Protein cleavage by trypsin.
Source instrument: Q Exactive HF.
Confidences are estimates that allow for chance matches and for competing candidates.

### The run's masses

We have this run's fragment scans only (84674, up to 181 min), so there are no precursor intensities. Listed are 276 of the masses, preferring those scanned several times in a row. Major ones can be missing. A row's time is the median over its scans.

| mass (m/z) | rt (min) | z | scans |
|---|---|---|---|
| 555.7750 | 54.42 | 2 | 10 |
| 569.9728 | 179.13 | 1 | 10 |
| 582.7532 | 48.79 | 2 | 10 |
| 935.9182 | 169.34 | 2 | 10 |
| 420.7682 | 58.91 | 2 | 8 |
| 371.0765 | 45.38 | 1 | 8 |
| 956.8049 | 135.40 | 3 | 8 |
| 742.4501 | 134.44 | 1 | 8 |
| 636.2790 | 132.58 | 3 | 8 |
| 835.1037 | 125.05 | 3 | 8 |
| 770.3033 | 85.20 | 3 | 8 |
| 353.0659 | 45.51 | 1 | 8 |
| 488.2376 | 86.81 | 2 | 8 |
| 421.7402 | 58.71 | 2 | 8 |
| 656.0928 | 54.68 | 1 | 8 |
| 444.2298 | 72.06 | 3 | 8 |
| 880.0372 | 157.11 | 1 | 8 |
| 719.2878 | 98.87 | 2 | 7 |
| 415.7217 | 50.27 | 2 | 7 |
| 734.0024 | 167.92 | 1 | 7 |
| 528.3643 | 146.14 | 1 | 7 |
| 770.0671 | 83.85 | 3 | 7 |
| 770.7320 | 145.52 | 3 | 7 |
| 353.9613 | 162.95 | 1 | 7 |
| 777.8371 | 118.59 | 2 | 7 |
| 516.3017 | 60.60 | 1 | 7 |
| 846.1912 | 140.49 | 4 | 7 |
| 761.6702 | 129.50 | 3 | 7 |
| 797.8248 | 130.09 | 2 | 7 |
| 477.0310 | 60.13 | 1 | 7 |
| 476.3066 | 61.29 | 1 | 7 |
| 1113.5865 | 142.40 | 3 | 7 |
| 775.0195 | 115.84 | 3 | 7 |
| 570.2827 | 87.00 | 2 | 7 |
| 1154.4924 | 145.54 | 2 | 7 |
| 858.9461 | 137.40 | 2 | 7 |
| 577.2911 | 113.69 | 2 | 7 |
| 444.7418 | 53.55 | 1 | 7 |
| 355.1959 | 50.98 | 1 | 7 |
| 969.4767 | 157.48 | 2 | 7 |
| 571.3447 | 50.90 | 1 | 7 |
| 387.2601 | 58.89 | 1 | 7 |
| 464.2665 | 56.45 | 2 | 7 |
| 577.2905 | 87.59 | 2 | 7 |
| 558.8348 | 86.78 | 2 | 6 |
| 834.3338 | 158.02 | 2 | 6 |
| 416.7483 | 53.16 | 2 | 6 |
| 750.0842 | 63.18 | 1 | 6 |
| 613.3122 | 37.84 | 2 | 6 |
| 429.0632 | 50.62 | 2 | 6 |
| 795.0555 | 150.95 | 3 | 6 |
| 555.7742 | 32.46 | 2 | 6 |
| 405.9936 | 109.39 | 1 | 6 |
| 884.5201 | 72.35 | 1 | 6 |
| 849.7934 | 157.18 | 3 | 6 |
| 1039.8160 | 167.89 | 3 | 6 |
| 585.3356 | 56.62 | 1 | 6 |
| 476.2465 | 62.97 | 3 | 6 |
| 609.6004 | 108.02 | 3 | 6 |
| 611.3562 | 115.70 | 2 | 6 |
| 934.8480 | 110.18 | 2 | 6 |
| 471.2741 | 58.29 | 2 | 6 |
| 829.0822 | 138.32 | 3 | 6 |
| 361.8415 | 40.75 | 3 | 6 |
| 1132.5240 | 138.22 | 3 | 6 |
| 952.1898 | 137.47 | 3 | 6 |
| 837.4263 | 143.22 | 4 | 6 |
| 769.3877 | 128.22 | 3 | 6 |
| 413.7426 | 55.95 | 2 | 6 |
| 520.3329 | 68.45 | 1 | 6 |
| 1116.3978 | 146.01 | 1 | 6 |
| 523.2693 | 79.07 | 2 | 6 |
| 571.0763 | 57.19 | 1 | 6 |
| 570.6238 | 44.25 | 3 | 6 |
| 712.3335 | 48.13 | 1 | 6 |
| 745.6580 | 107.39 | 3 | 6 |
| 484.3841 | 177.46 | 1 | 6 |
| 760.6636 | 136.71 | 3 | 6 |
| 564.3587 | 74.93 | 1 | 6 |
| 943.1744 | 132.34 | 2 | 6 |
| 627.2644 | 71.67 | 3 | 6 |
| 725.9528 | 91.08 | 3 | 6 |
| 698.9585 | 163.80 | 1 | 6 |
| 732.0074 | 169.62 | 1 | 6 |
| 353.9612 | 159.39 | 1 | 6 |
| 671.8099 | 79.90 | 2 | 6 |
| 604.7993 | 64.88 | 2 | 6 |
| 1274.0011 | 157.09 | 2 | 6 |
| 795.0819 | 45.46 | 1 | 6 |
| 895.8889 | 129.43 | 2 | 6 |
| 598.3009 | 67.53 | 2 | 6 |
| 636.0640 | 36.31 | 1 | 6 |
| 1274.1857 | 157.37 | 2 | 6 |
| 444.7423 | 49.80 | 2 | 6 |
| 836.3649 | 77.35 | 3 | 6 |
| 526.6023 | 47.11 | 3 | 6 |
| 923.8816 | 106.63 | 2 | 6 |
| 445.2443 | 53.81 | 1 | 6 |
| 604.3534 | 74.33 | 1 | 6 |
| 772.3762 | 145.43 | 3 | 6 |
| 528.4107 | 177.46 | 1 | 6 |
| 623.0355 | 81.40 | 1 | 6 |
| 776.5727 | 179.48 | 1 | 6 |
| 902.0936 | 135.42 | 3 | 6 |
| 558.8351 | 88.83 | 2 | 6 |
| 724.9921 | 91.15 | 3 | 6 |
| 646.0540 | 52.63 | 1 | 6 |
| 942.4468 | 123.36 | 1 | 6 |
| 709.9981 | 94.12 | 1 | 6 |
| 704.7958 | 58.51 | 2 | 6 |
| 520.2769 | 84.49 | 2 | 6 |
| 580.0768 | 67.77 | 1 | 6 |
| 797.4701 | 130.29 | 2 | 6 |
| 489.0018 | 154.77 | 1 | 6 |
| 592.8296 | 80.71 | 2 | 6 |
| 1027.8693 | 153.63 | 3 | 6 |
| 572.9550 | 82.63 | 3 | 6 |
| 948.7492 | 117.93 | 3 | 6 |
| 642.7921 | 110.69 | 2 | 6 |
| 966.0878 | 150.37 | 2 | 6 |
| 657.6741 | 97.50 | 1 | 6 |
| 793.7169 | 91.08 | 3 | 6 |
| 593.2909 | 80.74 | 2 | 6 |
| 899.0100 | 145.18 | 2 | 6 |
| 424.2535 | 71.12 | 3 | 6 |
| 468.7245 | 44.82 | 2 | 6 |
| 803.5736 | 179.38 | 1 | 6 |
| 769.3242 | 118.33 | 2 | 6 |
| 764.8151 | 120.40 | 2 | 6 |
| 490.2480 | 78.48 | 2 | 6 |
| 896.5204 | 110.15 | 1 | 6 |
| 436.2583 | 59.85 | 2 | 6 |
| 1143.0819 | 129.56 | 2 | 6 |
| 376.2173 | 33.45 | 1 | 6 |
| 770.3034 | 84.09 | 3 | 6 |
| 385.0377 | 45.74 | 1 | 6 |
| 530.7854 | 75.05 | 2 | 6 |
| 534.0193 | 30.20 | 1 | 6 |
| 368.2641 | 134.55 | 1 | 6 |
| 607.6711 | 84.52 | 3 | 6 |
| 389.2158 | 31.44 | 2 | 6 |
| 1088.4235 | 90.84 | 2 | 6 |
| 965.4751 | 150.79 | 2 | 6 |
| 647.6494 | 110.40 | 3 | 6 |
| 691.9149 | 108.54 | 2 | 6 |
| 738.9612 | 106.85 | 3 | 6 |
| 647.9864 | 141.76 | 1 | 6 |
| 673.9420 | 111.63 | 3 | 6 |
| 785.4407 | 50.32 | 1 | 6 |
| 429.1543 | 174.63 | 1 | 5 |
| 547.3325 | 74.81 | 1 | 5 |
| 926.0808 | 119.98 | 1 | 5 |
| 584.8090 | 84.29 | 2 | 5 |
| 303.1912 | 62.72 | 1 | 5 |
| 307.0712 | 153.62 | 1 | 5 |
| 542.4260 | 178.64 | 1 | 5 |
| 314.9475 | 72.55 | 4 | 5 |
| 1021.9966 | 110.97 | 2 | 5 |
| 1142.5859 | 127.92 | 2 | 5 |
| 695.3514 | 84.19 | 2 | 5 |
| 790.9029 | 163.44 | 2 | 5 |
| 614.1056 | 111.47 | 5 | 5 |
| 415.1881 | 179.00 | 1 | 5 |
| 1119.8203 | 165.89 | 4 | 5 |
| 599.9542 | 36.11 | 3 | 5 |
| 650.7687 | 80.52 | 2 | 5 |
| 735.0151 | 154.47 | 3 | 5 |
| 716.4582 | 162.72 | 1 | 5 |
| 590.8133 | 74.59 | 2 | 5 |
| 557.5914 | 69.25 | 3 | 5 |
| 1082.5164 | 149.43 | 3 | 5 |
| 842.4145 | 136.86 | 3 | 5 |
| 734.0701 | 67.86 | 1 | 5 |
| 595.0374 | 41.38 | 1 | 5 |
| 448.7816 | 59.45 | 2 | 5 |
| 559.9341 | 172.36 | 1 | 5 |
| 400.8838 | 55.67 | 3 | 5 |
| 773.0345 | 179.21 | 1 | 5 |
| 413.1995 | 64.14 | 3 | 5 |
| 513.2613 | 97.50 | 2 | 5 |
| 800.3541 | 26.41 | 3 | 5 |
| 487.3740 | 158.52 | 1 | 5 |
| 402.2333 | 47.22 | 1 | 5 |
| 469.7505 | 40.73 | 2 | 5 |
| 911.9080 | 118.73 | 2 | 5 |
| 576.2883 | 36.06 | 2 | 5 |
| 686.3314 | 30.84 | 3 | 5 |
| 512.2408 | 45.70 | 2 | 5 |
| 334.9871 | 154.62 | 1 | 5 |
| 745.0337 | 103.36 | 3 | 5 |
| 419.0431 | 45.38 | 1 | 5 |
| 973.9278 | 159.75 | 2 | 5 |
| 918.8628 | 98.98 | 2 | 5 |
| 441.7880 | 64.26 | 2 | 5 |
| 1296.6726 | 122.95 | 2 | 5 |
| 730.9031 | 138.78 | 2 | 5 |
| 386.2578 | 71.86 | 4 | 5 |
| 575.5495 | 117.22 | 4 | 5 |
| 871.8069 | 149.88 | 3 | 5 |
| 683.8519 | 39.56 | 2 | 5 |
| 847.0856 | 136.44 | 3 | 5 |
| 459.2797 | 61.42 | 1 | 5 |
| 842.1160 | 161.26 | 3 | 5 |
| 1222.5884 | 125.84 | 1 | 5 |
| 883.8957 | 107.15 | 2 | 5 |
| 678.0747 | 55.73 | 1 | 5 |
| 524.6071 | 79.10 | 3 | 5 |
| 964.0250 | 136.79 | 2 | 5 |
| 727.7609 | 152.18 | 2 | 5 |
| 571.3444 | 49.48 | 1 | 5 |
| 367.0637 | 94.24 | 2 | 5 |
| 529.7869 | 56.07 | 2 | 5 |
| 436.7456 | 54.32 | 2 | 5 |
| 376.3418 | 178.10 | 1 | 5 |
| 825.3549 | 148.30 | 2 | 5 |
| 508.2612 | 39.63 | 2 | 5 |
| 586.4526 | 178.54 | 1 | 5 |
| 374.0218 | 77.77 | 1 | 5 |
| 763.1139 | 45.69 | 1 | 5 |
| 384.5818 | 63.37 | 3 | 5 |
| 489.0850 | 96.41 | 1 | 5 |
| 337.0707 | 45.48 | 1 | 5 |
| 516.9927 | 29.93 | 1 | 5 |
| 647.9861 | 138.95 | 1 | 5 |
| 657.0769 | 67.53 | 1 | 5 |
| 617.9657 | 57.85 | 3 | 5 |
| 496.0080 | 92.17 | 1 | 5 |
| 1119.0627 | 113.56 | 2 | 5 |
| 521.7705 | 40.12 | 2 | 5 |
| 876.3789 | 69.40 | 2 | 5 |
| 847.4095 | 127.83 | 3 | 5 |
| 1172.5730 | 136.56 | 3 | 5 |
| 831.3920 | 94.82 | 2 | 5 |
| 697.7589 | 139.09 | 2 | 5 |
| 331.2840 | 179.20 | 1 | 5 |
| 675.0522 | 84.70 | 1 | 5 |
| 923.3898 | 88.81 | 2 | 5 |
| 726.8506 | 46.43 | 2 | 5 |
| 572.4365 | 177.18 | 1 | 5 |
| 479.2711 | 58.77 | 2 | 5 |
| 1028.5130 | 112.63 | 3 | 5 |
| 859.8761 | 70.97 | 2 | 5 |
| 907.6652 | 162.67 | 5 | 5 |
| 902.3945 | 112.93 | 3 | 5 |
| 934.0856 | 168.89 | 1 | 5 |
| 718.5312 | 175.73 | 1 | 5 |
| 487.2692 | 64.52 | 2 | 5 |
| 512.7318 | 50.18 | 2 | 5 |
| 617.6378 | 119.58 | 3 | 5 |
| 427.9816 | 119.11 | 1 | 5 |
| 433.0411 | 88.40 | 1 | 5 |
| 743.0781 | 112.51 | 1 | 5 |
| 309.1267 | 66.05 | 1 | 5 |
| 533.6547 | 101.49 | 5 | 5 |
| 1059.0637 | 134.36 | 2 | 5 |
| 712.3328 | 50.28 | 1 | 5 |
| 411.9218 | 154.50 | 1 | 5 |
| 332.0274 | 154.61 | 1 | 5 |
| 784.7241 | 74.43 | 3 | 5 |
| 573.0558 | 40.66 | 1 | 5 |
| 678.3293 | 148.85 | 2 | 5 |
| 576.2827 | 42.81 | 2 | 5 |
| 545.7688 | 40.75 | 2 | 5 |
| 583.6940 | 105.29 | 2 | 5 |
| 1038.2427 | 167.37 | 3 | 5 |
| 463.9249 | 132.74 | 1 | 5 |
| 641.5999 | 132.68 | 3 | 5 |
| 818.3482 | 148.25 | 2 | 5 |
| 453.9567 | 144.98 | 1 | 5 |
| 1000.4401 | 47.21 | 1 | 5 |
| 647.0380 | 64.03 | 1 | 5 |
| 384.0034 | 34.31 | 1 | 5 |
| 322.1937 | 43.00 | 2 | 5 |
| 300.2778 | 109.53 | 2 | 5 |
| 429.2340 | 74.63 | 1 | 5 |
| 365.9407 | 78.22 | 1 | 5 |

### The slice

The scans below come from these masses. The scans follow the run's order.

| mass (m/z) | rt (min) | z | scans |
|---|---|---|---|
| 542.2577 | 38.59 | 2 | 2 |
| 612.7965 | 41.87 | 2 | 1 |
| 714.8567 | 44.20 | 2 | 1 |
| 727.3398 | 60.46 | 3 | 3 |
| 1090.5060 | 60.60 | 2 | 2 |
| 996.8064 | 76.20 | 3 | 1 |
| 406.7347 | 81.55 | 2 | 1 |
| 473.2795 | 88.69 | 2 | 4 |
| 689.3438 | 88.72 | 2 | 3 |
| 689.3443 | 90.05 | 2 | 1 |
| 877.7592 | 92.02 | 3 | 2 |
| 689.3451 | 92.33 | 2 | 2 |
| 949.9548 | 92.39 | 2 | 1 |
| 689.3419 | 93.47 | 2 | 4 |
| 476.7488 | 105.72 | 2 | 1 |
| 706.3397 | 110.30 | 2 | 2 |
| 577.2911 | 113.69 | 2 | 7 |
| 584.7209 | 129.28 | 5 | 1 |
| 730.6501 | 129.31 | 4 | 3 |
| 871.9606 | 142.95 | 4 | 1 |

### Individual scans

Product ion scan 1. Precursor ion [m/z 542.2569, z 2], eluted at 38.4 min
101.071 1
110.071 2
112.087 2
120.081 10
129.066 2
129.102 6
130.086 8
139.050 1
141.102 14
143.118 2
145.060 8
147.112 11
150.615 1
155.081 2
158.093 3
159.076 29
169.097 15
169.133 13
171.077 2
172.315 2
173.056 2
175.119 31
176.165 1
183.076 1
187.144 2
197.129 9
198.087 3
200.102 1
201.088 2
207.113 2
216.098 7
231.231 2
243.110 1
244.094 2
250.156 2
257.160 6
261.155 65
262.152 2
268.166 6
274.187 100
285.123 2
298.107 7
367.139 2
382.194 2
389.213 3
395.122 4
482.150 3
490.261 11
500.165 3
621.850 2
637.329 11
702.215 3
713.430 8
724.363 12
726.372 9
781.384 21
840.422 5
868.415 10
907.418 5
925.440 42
Peak labels:
int. AG-CO: 101.071
immonium R-NH3: 112.087
immonium F: 120.081
int. AG: 129.066
int. GS: 145.060
y_1-NH3: 158.093
b_2: 159.076
y_1: 175.119
b_3-H2O: 198.087
b_3: 216.098
y_2-NH3: 257.160
y_2: 274.187
y_7-H2O^2: 382.194
y_3: 389.213
y_4: 490.261
y_5: 637.329
y_6: 724.363
y_7: 781.384
y_8: 868.415
y_9-H2O: 907.418
y_9: 925.440
Candidate peptides:
1. SAGSGSFTDVR (prob. 99%)

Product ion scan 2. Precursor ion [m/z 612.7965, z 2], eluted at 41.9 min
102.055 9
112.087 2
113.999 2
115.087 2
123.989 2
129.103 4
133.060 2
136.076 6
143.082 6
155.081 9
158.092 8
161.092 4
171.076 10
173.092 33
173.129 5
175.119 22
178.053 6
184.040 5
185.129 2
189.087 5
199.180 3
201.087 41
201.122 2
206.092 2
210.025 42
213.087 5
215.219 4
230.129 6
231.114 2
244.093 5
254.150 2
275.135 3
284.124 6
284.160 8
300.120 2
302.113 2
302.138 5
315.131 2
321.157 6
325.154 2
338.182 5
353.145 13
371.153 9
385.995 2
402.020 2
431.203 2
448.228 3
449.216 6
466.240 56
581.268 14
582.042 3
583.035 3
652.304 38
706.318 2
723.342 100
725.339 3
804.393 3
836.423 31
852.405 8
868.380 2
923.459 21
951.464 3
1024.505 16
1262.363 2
Peak labels:
immonium E: 102.055
immonium R-NH3: 112.087
int. AA-CO: 115.087
immonium Y: 136.076
int. AA: 143.082
y_1-NH3: 158.092
int. TS-CO: 161.092
int. TS-H2O: 171.076
a_2: 173.092
int. SI-CO: 173.129
y_1: 175.119
int. IA: 185.129
int. TS: 189.087
b_2: 201.087
int. SI: 201.122
int. DQ: 244.093
b_3-H2O: 284.124
b_3: 302.138
int. ADQ: 315.131
y_2-NH3: 321.157
y_2: 338.182
b_4-H2O: 371.153
y_3-H2O: 448.228
y_3-NH3: 449.216
y_3: 466.240
y_4: 581.268
y_5: 652.304
y_6-NH3: 706.318
y_6: 723.342
y_7: 836.423
y_8: 923.459
y_9: 1024.505
Candidate peptides:
1. AETSIAADQYR (prob. 99%)

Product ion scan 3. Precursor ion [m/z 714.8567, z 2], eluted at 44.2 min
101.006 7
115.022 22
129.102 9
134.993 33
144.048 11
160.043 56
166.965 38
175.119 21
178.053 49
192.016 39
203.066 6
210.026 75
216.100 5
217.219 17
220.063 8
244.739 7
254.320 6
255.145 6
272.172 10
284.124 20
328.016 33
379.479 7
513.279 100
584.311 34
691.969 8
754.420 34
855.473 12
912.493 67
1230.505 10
Peak labels:
y_1: 175.119
b_2: 203.066
int. SQ: 216.100
y_2-NH3: 255.145
y_2: 272.172
b_3-H2O: 284.124
y_5: 513.279
y_6: 584.311
y_8: 754.420
y_9: 855.473
y_10: 912.493
Candidate peptides:
1. DSVSQGTGLAPGSPR (prob. 99%)

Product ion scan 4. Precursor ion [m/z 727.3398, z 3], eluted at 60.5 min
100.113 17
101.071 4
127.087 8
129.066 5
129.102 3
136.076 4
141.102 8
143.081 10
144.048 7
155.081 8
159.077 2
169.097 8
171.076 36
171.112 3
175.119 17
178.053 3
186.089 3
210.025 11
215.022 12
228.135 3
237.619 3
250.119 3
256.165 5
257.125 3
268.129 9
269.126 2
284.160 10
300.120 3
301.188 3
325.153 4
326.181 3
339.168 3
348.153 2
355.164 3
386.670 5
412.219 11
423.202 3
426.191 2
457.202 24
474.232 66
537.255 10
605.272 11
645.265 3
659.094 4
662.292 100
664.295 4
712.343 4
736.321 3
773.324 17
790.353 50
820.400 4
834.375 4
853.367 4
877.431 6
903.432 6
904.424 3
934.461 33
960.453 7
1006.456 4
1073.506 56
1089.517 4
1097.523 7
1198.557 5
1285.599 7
Peak labels:
a_2: 101.071
int. GP-CO: 127.087
b_2: 129.066
int. AA: 143.081
int. GP: 155.081
int. SA: 159.077
int. P[+15.9949]G: 171.076
int. GL: 171.112
y_1: 175.119
int. QG: 186.089
y_4^2: 237.619
b_4: 257.125
int. GPP[+15.9949]: 268.129
int. P[+15.9949]GL: 284.160
int. P[+15.9949]GE: 300.120
int. GPP[+15.9949]G: 325.153
int. AGPP[+15.9949]: 339.168
int. PP[+15.9949]GS: 355.164
y_7-H2O^2: 386.670
int. P[+15.9949]GLQ: 412.219
y_4-NH3: 457.202
y_4: 474.232
y_10^2: 537.255
y_5: 605.272
y_6-NH3: 645.265
y_6: 662.292
y_7-NH3: 773.324
y_7: 790.353
y_8: 903.432
y_9: 960.453
b_13: 1006.456
y_10: 1073.506
Candidate peptides:
1. GAAGPP[+15.9949]GPP[+15.9949]GSAGTP[+15.9949]GLQGMP[+15.9949]GER (prob. 30%)
2. something unlisted (prob. 70%)

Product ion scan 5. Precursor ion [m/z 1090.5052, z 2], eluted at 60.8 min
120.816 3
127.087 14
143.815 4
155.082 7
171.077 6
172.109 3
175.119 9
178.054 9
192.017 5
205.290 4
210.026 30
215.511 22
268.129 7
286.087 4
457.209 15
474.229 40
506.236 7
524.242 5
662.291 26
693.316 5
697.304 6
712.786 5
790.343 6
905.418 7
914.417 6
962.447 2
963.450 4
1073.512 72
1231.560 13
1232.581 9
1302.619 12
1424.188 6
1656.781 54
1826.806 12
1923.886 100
Peak labels:
int. GP-CO: 127.087
int. GP: 155.082
int. P[+15.9949]G: 171.077
a_3: 172.109
y_1: 175.119
int. GPP[+15.9949]: 268.129
y_4-NH3: 457.209
y_4: 474.229
b_7-H2O: 506.236
b_7: 524.242
y_6: 662.291
y_7: 790.343
y_19-NH3^2: 905.418
y_20^2: 962.447
y_10: 1073.512
y_12: 1231.560
y_13: 1302.619
y_17: 1656.781
y_19: 1826.806
y_20: 1923.886
Candidate peptides:
1. GAAGPP[+15.9949]GPP[+15.9949]GSAGTP[+15.9949]GLQGMP[+15.9949]GER (prob. 35%)
2. something unlisted (prob. 65%)

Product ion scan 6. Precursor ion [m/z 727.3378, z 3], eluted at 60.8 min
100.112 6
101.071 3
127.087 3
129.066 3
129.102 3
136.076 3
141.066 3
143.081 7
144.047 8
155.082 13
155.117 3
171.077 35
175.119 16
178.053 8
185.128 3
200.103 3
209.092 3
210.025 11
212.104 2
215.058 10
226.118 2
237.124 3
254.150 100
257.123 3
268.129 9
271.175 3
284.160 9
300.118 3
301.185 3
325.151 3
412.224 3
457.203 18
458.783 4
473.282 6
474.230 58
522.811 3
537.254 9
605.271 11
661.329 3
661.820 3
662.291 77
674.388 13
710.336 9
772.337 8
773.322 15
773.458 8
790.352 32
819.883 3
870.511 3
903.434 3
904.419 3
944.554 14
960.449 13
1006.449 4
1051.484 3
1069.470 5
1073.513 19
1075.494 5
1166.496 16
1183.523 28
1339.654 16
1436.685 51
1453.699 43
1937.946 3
Peak labels:
a_2: 101.071
b_2: 129.066
y_1: 175.119
b_3: 200.103
int. AGP: 226.118
b_4: 257.123
int. GPP[+15.9949]: 268.129
int. P[+15.9949]GL: 284.160
int. P[+15.9949]GE: 300.118
int. GPP[+15.9949]G: 325.151
y_4-NH3: 457.203
y_4: 474.230
y_10^2: 537.254
y_5: 605.271
y_6: 662.291
y_7-H2O: 772.337
y_7-NH3: 773.322
y_7: 790.352
y_17-H2O^2: 819.883
y_8: 903.434
y_9: 960.449
b_13: 1006.449
y_10: 1073.513
Candidate peptides:
1. GAAGPP[+15.9949]GPP[+15.9949]GSAGTP[+15.9949]GLQGMP[+15.9949]GER (prob. 55%)
2. GAAGPPGP[+15.9949]P[+15.9949]GSAGTP[+15.9949]GLQGMP[+15.9949]GER (prob. 5%)
3. something unlisted (prob. 40%)

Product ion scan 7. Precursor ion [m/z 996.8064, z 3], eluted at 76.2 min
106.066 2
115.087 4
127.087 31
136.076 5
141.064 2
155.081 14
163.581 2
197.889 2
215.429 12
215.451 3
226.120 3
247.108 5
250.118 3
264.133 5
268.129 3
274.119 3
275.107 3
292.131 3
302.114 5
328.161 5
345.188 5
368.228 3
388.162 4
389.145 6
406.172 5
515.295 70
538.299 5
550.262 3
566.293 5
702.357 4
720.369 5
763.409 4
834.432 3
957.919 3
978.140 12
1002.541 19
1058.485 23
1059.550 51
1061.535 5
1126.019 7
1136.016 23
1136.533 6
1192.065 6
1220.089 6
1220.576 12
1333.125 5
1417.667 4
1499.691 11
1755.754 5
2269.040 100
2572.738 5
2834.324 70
Peak labels:
a_2: 127.087
b_2: 155.081
int. PQ: 226.120
b_3-H2O: 250.118
b_3: 268.129
y_3-NH3: 328.161
y_3: 345.188
y_5: 515.295
b_6: 550.262
int. P[+15.9949]GPQGL: 566.293
b_8-H2O: 702.357
b_8: 720.369
y_11: 1058.485
y_24-H2O^2: 1126.019
b_25^2: 1136.533
y_30^2: 1417.667
y_15: 1499.691
y_24: 2269.040
y_30: 2834.324
Candidate peptides:
1. GPP[+15.9949]GPQGLP[+15.9949]GLAGTAGEP[+15.9949]GRDGNP[+15.9949]GSDGLP[+15.9949]GR (prob. 40%)
2. something unlisted (prob. 60%)

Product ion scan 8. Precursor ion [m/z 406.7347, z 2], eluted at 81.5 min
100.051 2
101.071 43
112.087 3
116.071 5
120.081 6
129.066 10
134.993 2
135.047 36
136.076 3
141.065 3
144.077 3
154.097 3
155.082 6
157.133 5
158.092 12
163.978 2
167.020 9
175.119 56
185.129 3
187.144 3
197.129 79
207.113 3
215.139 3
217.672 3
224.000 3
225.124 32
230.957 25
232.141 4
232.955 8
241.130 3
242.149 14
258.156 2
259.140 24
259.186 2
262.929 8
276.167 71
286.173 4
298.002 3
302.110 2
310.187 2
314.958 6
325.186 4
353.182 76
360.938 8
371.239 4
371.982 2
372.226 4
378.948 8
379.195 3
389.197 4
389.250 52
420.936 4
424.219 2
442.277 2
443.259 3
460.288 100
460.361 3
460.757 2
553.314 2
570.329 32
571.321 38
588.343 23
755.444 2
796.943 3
Peak labels:
immonium Q: 101.071
immonium R-NH3: 112.087
int. AL-CO: 157.133
y_1-NH3: 158.092
y_1: 175.119
int. AL: 185.129
int. LT-CO: 187.144
a_2: 197.129
b_2-H2O: 207.113
int. LT: 215.139
b_2: 225.124
int. LQ: 242.149
y_2-H2O: 258.156
y_2-NH3: 259.140
y_2: 276.167
a_3: 325.186
b_3: 353.182
y_3-H2O: 371.239
y_3-NH3: 372.226
y_3: 389.250
b_4: 424.219
y_4-H2O: 442.277
y_4-NH3: 443.259
y_4: 460.288
y_5-NH3: 571.321
y_5: 588.343
Candidate peptides:
1. [-17.0265]-QLQALTR (prob. 99%)

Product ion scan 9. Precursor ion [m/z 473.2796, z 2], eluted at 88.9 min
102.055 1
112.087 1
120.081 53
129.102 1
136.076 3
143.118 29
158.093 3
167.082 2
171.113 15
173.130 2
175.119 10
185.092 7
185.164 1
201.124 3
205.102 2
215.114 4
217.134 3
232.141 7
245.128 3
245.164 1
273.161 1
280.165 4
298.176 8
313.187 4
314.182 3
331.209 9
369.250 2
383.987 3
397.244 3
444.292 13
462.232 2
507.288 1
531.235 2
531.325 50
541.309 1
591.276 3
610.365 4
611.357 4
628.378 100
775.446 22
Peak labels:
immonium R-NH3: 112.087
immonium F: 120.081
a_2: 143.118
y_1-NH3: 158.093
b_2: 171.113
y_1: 175.119
b_5: 462.232
y_6-H2O: 610.365
y_6-NH3: 611.357
y_6: 628.378
y_7: 775.446
Candidate peptides:
1. GLFSGIVPR (prob. 35%)
2. GLFSGLVPR (prob. 35%)
3. something unlisted (prob. 30%)

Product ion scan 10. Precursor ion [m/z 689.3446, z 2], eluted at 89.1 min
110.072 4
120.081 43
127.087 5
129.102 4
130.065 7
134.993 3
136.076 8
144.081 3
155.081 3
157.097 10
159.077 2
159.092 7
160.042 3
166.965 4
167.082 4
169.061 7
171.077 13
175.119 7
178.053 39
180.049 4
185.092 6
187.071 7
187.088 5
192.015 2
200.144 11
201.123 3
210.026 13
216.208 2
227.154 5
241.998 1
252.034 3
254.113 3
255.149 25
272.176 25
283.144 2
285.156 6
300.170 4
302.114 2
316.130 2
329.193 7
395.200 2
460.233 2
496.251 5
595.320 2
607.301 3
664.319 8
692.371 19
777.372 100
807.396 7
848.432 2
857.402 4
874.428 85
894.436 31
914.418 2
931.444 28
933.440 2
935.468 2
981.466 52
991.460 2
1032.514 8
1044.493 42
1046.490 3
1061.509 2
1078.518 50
Peak labels:
immonium Y: 136.076
immonium W: 159.092
y_1: 175.119
a_2: 272.176
b_2: 300.170
y_3: 395.200
y_4: 496.251
y_5: 595.320
y_6: 692.371
y_7: 807.396
y_8: 894.436
y_9: 981.466
y_10: 1078.518
Candidate peptides:
1. WLPSSS[+27.9949]PVTGYR (prob. 85%)
2. something unlisted (prob. 15%)

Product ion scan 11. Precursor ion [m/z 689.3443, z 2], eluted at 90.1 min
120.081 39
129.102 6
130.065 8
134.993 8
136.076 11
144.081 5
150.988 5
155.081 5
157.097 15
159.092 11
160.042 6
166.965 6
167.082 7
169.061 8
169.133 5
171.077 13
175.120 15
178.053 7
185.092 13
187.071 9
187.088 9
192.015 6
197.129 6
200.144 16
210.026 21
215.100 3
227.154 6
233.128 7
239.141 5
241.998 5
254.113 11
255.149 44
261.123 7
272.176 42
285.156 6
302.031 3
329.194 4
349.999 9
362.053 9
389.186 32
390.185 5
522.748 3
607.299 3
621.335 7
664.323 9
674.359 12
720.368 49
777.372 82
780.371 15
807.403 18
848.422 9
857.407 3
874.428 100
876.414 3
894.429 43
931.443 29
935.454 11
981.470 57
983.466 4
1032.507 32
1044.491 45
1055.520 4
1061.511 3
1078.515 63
Same precursor as scan 10. A modification may sit on another residue here, which would move the fragments between the two sites. The peaks in common include scan 10's y_1, y_7, y_8, y_9 and y_10.
Peak labels:
immonium Y: 136.076
immonium W: 159.092
y_1: 175.120
a_2: 272.176
y_6: 720.368
y_7: 807.403
y_8-H2O: 876.414
y_8: 894.429
y_9: 981.470
y_10: 1078.515
Candidate peptides:
1. WLPSSSPVT[+27.9949]GYR (prob. 80%)
2. something unlisted (prob. 20%)

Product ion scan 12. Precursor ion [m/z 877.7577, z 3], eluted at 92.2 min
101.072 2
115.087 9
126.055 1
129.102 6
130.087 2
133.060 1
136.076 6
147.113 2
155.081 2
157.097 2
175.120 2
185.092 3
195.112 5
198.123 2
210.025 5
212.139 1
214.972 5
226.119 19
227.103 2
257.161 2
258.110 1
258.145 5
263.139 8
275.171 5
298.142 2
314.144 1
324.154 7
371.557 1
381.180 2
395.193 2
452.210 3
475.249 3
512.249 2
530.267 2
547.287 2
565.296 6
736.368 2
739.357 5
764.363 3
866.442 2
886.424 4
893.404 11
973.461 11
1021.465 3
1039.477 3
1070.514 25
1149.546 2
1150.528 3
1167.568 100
Peak labels:
immonium Q: 101.072
y_1-H2O: 129.102
y_1-NH3: 130.087
immonium Y: 136.076
y_1: 147.113
int. GP: 155.081
int. PS-CO: 157.097
int. PS: 185.092
int. PP: 195.112
int. PQ-CO: 198.123
int. PQ: 226.119
int. PE: 227.103
y_2-H2O: 257.161
int. Q[+0.9840]Q: 258.110
y_2-NH3: 258.145
y_2: 275.171
int. PEA: 298.142
int. PPE: 324.154
int. PPEA: 395.193
y_4: 475.249
b_6-H2O: 547.287
b_6: 565.296
y_6: 739.357
y_7: 886.424
y_8: 973.461
y_9: 1070.514
y_10-H2O: 1149.546
y_10: 1167.568
Candidate peptides:
1. LGPPEAPSSTGTGSPQPPSFTYAQ[+0.9840]QK (prob. 85%)
2. something unlisted (prob. 15%)

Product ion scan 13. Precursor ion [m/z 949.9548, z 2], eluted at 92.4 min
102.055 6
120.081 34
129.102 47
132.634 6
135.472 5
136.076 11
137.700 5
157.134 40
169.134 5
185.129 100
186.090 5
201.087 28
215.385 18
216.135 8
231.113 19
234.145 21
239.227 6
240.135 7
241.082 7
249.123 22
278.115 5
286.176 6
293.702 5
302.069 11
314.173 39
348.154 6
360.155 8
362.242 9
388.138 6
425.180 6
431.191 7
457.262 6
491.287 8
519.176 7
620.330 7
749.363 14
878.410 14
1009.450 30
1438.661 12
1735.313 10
Peak labels:
immonium E: 102.055
immonium F: 120.081
y_1-H2O: 129.102
a_2: 157.134
b_2: 185.129
int. AE: 201.087
y_2-H2O: 216.135
int. FT-H2O: 231.113
y_2: 234.145
int. FT: 249.123
a_3: 286.176
b_3: 314.173
int. AEF: 348.154
y_3: 362.242
int. EEE: 388.138
y_4: 491.287
int. MEEE: 519.176
y_5: 620.330
y_6: 749.363
y_7: 878.410
y_8: 1009.450
y_12: 1438.661
Candidate peptides:
1. IAEFTTNLMEEEEKSK (prob. 99%)

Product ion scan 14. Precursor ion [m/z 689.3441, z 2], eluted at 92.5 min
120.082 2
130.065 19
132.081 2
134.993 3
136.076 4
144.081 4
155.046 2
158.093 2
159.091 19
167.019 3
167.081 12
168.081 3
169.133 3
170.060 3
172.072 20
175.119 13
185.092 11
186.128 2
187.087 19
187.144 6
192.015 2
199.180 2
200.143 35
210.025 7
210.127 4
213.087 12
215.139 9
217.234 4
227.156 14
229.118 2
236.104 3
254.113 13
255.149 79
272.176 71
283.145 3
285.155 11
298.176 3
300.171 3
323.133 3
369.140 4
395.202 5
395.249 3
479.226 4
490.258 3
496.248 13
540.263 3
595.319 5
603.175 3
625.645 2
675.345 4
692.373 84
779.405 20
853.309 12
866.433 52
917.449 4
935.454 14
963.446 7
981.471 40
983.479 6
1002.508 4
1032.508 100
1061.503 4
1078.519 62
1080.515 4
Same precursor as scan 10, but 3 min later. A modification may sit on another residue here, which would move the fragments between the two sites. The peaks in common include that scan's b_2, y_1, y_3, y_4, y_5, y_6, y_9 and y_10.
Peak labels:
immonium Y: 136.076
y_1-NH3: 158.093
immonium W: 159.091
int. SP-H2O: 167.081
y_1: 175.119
int. SP: 185.092
int. PS[+27.9949]: 213.087
a_2: 272.176
int. PVT: 298.176
b_2: 300.171
y_3: 395.202
y_4-NH3: 479.226
y_4: 496.248
y_5: 595.319
y_6-NH3: 675.345
y_6: 692.373
y_7: 779.405
y_8: 866.433
y_9-H2O: 963.446
y_9: 981.471
b_9: 983.479
y_10-NH3: 1061.503
y_10: 1078.519
Candidate peptides:
1. WLPS[+27.9949]SSPVTGYR (prob. 90%)

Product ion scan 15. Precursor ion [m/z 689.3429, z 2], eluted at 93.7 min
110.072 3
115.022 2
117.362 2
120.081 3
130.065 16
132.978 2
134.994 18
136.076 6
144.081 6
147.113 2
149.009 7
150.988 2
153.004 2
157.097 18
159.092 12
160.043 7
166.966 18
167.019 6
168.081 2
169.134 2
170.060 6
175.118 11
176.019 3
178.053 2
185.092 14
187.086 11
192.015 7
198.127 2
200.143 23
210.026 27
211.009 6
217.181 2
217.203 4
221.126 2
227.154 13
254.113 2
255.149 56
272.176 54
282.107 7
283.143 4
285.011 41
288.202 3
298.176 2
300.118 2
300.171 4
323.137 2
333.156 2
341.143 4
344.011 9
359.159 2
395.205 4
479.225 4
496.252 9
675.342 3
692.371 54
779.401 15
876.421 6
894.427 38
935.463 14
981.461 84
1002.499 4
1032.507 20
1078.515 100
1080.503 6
Same precursor as scan 14. A modification may sit on another residue here, which would move the fragments between the two sites. Shared peaks include scan 14's b_2, y_1, y_3, y_4, y_6, y_7, y_9 and y_10.
Peak labels:
immonium Y: 136.076
int. PS-CO: 157.097
immonium W: 159.092
y_1: 175.118
int. PS: 185.092
a_2: 272.176
int. PSS[+27.9949]-H2O: 282.107
int. LPS: 298.176
int. PSS[+27.9949]: 300.118
b_2: 300.171
y_3: 395.205
y_4-NH3: 479.225
y_4: 496.252
y_6-NH3: 675.342
y_6: 692.371
y_7: 779.401
y_8-H2O: 876.421
y_8: 894.427
y_9: 981.461
y_10: 1078.515
Candidate peptides:
1. WLPSS[+27.9949]SPVTGYR (prob. 90%)

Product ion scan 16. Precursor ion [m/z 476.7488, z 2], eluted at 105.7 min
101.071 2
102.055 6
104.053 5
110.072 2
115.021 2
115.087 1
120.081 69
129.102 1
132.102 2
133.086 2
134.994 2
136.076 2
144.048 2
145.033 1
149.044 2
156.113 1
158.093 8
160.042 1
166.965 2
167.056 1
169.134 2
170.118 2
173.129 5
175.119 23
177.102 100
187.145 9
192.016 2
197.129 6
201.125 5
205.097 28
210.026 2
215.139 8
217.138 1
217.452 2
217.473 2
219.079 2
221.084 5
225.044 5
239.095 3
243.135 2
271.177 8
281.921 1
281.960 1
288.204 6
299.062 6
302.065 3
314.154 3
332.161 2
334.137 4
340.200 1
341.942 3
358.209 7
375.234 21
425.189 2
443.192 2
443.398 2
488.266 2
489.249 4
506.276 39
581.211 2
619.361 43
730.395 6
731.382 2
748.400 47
Peak labels:
immonium E: 102.055
immonium M: 104.053
immonium F: 120.081
y_1-NH3: 158.093
int. SL-CO: 173.129
y_1: 175.119
a_2: 177.102
int. SL: 201.125
b_2: 205.097
int. EL-CO: 215.139
int. MS: 219.079
int. EL: 243.135
y_2-NH3: 271.177
y_2: 288.204
int. LMS-H2O: 314.154
int. LMS: 332.161
b_3: 334.137
y_3-NH3: 358.209
y_3: 375.234
y_4-H2O: 488.266
y_4-NH3: 489.249
y_4: 506.276
y_5: 619.361
y_6-H2O: 730.395
y_6-NH3: 731.382
y_6: 748.400
Candidate peptides:
1. GFELMSLR (prob. 99%)

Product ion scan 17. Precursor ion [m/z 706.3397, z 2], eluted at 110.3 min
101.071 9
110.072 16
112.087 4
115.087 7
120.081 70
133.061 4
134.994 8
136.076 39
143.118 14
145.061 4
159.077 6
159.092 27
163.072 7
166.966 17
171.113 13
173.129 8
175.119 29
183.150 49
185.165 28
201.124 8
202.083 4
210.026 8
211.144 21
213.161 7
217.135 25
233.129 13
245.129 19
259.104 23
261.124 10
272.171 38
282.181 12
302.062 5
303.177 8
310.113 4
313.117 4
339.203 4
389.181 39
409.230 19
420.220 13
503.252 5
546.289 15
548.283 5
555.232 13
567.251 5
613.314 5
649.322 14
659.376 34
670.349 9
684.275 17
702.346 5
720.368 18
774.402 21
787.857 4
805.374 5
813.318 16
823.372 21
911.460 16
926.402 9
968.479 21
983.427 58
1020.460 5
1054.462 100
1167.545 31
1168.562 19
Peak labels:
immonium R-NH3: 112.087
immonium F: 120.081
immonium Y: 136.076
y_1: 175.119
a_2: 217.135
b_2: 245.129
int. PLA: 282.181
int. PLAG: 339.203
y_4: 555.232
y_5: 684.275
y_6: 813.318
y_7: 926.402
y_8: 983.427
y_9: 1054.462
y_10: 1167.545
Candidate peptides:
1. FPLAGLEENYCR (prob. 90%)

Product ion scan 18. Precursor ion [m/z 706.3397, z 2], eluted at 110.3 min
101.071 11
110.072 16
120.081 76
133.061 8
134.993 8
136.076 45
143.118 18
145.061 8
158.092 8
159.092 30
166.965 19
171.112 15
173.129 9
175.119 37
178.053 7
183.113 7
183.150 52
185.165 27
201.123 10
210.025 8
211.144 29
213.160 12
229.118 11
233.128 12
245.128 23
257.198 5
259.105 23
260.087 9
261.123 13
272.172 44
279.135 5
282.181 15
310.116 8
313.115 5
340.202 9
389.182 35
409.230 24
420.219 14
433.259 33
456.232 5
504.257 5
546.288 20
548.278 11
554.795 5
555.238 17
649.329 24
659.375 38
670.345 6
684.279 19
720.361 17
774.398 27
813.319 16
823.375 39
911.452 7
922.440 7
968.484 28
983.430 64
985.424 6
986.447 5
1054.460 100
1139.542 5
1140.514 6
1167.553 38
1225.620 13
Same precursor as scan 17 and at about the same time. Shared peaks include scan 17's b_2, y_1, y_4, y_5, y_6, y_8, y_9 and y_10.
Peak labels:
immonium F: 120.081
immonium Y: 136.076
y_1-NH3: 158.092
y_1: 175.119
b_2: 245.128
int. PLA: 282.181
b_3-H2O: 340.202
y_4: 555.238
y_5: 684.279
y_6: 813.319
y_8: 983.430
y_9: 1054.460
y_10: 1167.553
Candidate peptides:
1. FPLAGLEENYCR (prob. 90%)

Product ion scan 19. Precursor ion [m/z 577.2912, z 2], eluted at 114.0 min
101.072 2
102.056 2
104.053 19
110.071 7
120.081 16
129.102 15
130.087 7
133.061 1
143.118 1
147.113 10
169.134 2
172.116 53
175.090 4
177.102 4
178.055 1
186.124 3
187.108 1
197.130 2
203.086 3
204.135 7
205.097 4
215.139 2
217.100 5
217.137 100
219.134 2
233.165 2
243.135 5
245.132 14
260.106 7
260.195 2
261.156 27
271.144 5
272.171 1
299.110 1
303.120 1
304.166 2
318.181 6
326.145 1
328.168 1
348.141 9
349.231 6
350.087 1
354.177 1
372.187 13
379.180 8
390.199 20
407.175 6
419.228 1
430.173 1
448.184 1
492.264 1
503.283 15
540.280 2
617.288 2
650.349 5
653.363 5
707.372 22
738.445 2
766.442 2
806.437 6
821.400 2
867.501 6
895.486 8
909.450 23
Peak labels:
immonium E: 102.056
immonium M: 104.053
immonium F: 120.081
y_1-H2O: 129.102
y_1-NH3: 130.087
y_1: 147.113
int. CV-CO: 175.090
int. GF-CO: 177.102
y_2-H2O: 186.124
y_2-NH3: 187.108
int. CV: 203.086
y_2: 204.135
int. GF: 205.097
int. LE-CO: 215.139
int. IC: 217.100
a_2: 217.137
int. LE: 243.135
b_2: 245.132
int. CVG: 260.106
y_3: 261.156
int. VGF: 304.166
int. GFL: 318.181
b_3: 348.141
y_4-H2O: 372.187
y_4: 390.199
int. CVGF: 407.175
y_5: 503.283
y_6: 650.349
y_7: 707.372
y_8: 806.437
y_9: 909.450
Candidate peptides:
1. MICVGFLEGGK (prob. 90%)

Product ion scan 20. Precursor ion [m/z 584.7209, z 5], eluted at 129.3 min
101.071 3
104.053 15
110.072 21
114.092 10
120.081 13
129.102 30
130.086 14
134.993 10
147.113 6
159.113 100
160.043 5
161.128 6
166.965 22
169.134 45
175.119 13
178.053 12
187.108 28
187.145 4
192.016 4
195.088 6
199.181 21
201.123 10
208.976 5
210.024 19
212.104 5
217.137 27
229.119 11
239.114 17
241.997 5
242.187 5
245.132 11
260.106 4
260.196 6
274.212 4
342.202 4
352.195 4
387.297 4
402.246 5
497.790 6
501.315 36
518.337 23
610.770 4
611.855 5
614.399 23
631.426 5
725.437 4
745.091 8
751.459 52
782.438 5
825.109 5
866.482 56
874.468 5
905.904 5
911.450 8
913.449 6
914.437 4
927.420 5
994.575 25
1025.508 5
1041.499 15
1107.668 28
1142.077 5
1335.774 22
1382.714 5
Peak labels:
immonium Q: 101.071
immonium M: 104.053
immonium H: 110.072
a_2: 159.113
y_1: 175.119
b_2: 187.108
int. SI: 201.123
int. LM-CO: 217.137
int. ID: 229.119
int. LK: 242.187
int. LM: 245.132
int. MQ: 260.106
int. IDI: 342.202
y_3: 402.246
y_8^2: 497.790
y_4: 501.315
y_10^2: 611.855
y_5: 614.399
y_6: 751.459
y_13^2: 782.438
y_7: 866.482
y_8: 994.575
y_9: 1107.668
y_11: 1335.774
Candidate peptides:
1. SVLMQENRPTSIDILDLKDHIVNIR (prob. 99%)

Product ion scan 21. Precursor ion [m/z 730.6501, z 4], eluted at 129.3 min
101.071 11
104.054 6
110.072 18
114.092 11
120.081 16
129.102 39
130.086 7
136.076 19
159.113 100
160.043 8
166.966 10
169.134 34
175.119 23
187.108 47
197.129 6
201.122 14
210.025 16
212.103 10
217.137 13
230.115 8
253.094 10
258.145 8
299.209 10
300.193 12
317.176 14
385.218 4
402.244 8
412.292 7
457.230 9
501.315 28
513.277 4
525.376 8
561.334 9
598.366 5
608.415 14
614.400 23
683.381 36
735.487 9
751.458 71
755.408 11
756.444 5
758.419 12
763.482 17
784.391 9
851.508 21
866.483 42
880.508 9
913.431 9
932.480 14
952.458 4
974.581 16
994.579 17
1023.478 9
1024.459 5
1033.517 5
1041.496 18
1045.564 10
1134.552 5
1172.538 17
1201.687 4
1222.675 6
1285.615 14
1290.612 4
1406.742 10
The same neutral mass as scan 20, in a different charge state and at about the same time. Recurring here: scan 20's b_2, y_1, y_3, y_4, y_5, y_6, y_7 and y_8.
Peak labels:
immonium Q: 101.071
immonium M: 104.054
immonium H: 110.072
a_2: 159.113
y_1: 175.119
b_2: 187.108
int. SI: 201.122
int. DH: 253.094
b_3: 300.193
y_3-NH3: 385.218
y_3: 402.244
int. DILD: 457.230
y_4: 501.315
y_5: 614.400
y_6: 751.458
b_14-NH3^2: 784.391
y_7: 866.483
y_8: 994.579
Candidate peptides:
1. SVLMQENRPTSIDILDLKDHIVNIR (prob. 90%)

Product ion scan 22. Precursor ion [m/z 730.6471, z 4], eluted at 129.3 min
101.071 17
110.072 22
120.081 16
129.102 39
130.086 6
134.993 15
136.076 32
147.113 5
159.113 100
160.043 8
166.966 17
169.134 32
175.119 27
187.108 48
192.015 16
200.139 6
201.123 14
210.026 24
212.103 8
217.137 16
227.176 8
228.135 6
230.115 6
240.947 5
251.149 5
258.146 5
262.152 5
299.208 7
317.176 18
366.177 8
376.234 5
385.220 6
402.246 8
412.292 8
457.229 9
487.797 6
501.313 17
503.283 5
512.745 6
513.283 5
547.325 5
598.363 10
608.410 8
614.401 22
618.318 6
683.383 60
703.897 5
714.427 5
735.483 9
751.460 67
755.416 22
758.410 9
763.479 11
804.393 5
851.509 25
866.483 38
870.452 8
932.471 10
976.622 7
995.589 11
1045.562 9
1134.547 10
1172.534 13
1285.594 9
The same neutral mass as scan 20, at another charge and at about the same time. Shared peaks include that scan's b_2, y_1, y_3, y_4, y_5, y_6 and y_7.
Peak labels:
immonium Q: 101.071
immonium H: 110.072
a_2: 159.113
y_1: 175.119
b_2: 187.108
int. DHI: 366.177
y_6^2: 376.234
y_3-NH3: 385.220
y_3: 402.246
int. DILD: 457.229
y_4: 501.313
y_5: 614.401
y_6: 751.460
y_7: 866.483
Candidate peptides:
1. SVLMQENRPTSIDILDLKDHIVNIR (prob. 90%)

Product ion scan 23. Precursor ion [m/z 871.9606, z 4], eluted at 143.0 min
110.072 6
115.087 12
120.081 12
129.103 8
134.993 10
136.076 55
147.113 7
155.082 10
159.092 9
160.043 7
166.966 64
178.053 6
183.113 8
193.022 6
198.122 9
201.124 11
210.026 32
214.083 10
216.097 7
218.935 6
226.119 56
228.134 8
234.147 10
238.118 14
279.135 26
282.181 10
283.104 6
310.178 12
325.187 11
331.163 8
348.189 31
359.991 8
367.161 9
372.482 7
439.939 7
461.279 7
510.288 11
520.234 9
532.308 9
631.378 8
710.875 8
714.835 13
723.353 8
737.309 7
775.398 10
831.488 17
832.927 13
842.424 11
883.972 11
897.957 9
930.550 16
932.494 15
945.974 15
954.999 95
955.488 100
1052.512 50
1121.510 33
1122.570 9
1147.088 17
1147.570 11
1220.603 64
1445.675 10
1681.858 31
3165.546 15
Peak labels:
y_1-H2O: 129.103
immonium Y: 136.076
y_1: 147.113
y_2: 234.147
int. LNP: 325.187
y_3-NH3: 331.163
y_3: 348.189
y_4: 461.279
y_5: 532.308
y_6: 631.378
b_14-H2O^2: 775.398
y_8: 831.488
b_15-NH3^2: 832.927
b_16^2: 897.957
y_9: 930.550
b_17-H2O^2: 945.974
b_17^2: 954.999
b_9: 1052.512
b_21^2: 1147.088
b_15: 1681.858
Candidate peptides:
1. EDRVPPSRN[+0.9840]SITLTNLNPGTEYVVSIVALNSK (prob. 50%)
2. EDRVPPSRNSITLTN[+0.9840]LNPGTEYVVSIVALNSK (prob. 30%)
3. something unlisted (prob. 20%)

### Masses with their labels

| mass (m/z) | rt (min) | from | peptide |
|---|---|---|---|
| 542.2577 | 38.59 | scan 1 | SAGSGSFTDVR |
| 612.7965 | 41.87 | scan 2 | AETSIAADQYR |
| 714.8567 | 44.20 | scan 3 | DSVSQGTGLAPGSPR |
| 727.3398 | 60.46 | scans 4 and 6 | GAAGPP[+15.9949]GPP[+15.9949]GSAGTP[+15.9949]GLQGMP[+15.9949]GER (uncertain) |
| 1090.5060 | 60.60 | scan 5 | GAAGPP[+15.9949]GPP[+15.9949]GSAGTP[+15.9949]GLQGMP[+15.9949]GER (only a guess) |
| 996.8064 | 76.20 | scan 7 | GPP[+15.9949]GPQGLP[+15.9949]GLAGTAGEP[+15.9949]GRDGNP[+15.9949]GSDGLP[+15.9949]GR (only a guess) |
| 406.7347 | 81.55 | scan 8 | [-17.0265]-QLQALTR |
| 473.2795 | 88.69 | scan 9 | GLFSGIVPR (only a guess) |
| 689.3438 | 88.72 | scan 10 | WLPSSS[+27.9949]PVTGYR |
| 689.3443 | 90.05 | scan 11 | WLPSSSPVT[+27.9949]GYR (uncertain) |
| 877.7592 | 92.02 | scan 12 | LGPPEAPSSTGTGSPQPPSFTYAQ[+0.9840]QK |
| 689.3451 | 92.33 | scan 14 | WLPS[+27.9949]SSPVTGYR |
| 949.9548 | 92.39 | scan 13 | IAEFTTNLMEEEEKSK |
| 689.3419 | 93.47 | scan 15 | WLPSS[+27.9949]SPVTGYR |
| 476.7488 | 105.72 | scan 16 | GFELMSLR |
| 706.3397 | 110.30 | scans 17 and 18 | FPLAGLEENYCR |
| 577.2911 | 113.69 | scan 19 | MICVGFLEGGK |
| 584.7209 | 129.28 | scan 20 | SVLMQENRPTSIDILDLKDHIVNIR |
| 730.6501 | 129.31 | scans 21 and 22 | SVLMQENRPTSIDILDLKDHIVNIR |
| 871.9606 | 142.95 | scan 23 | EDRVPPSRN[+0.9840]SITLTNLNPGTEYVVSIVALNSK (only a guess) |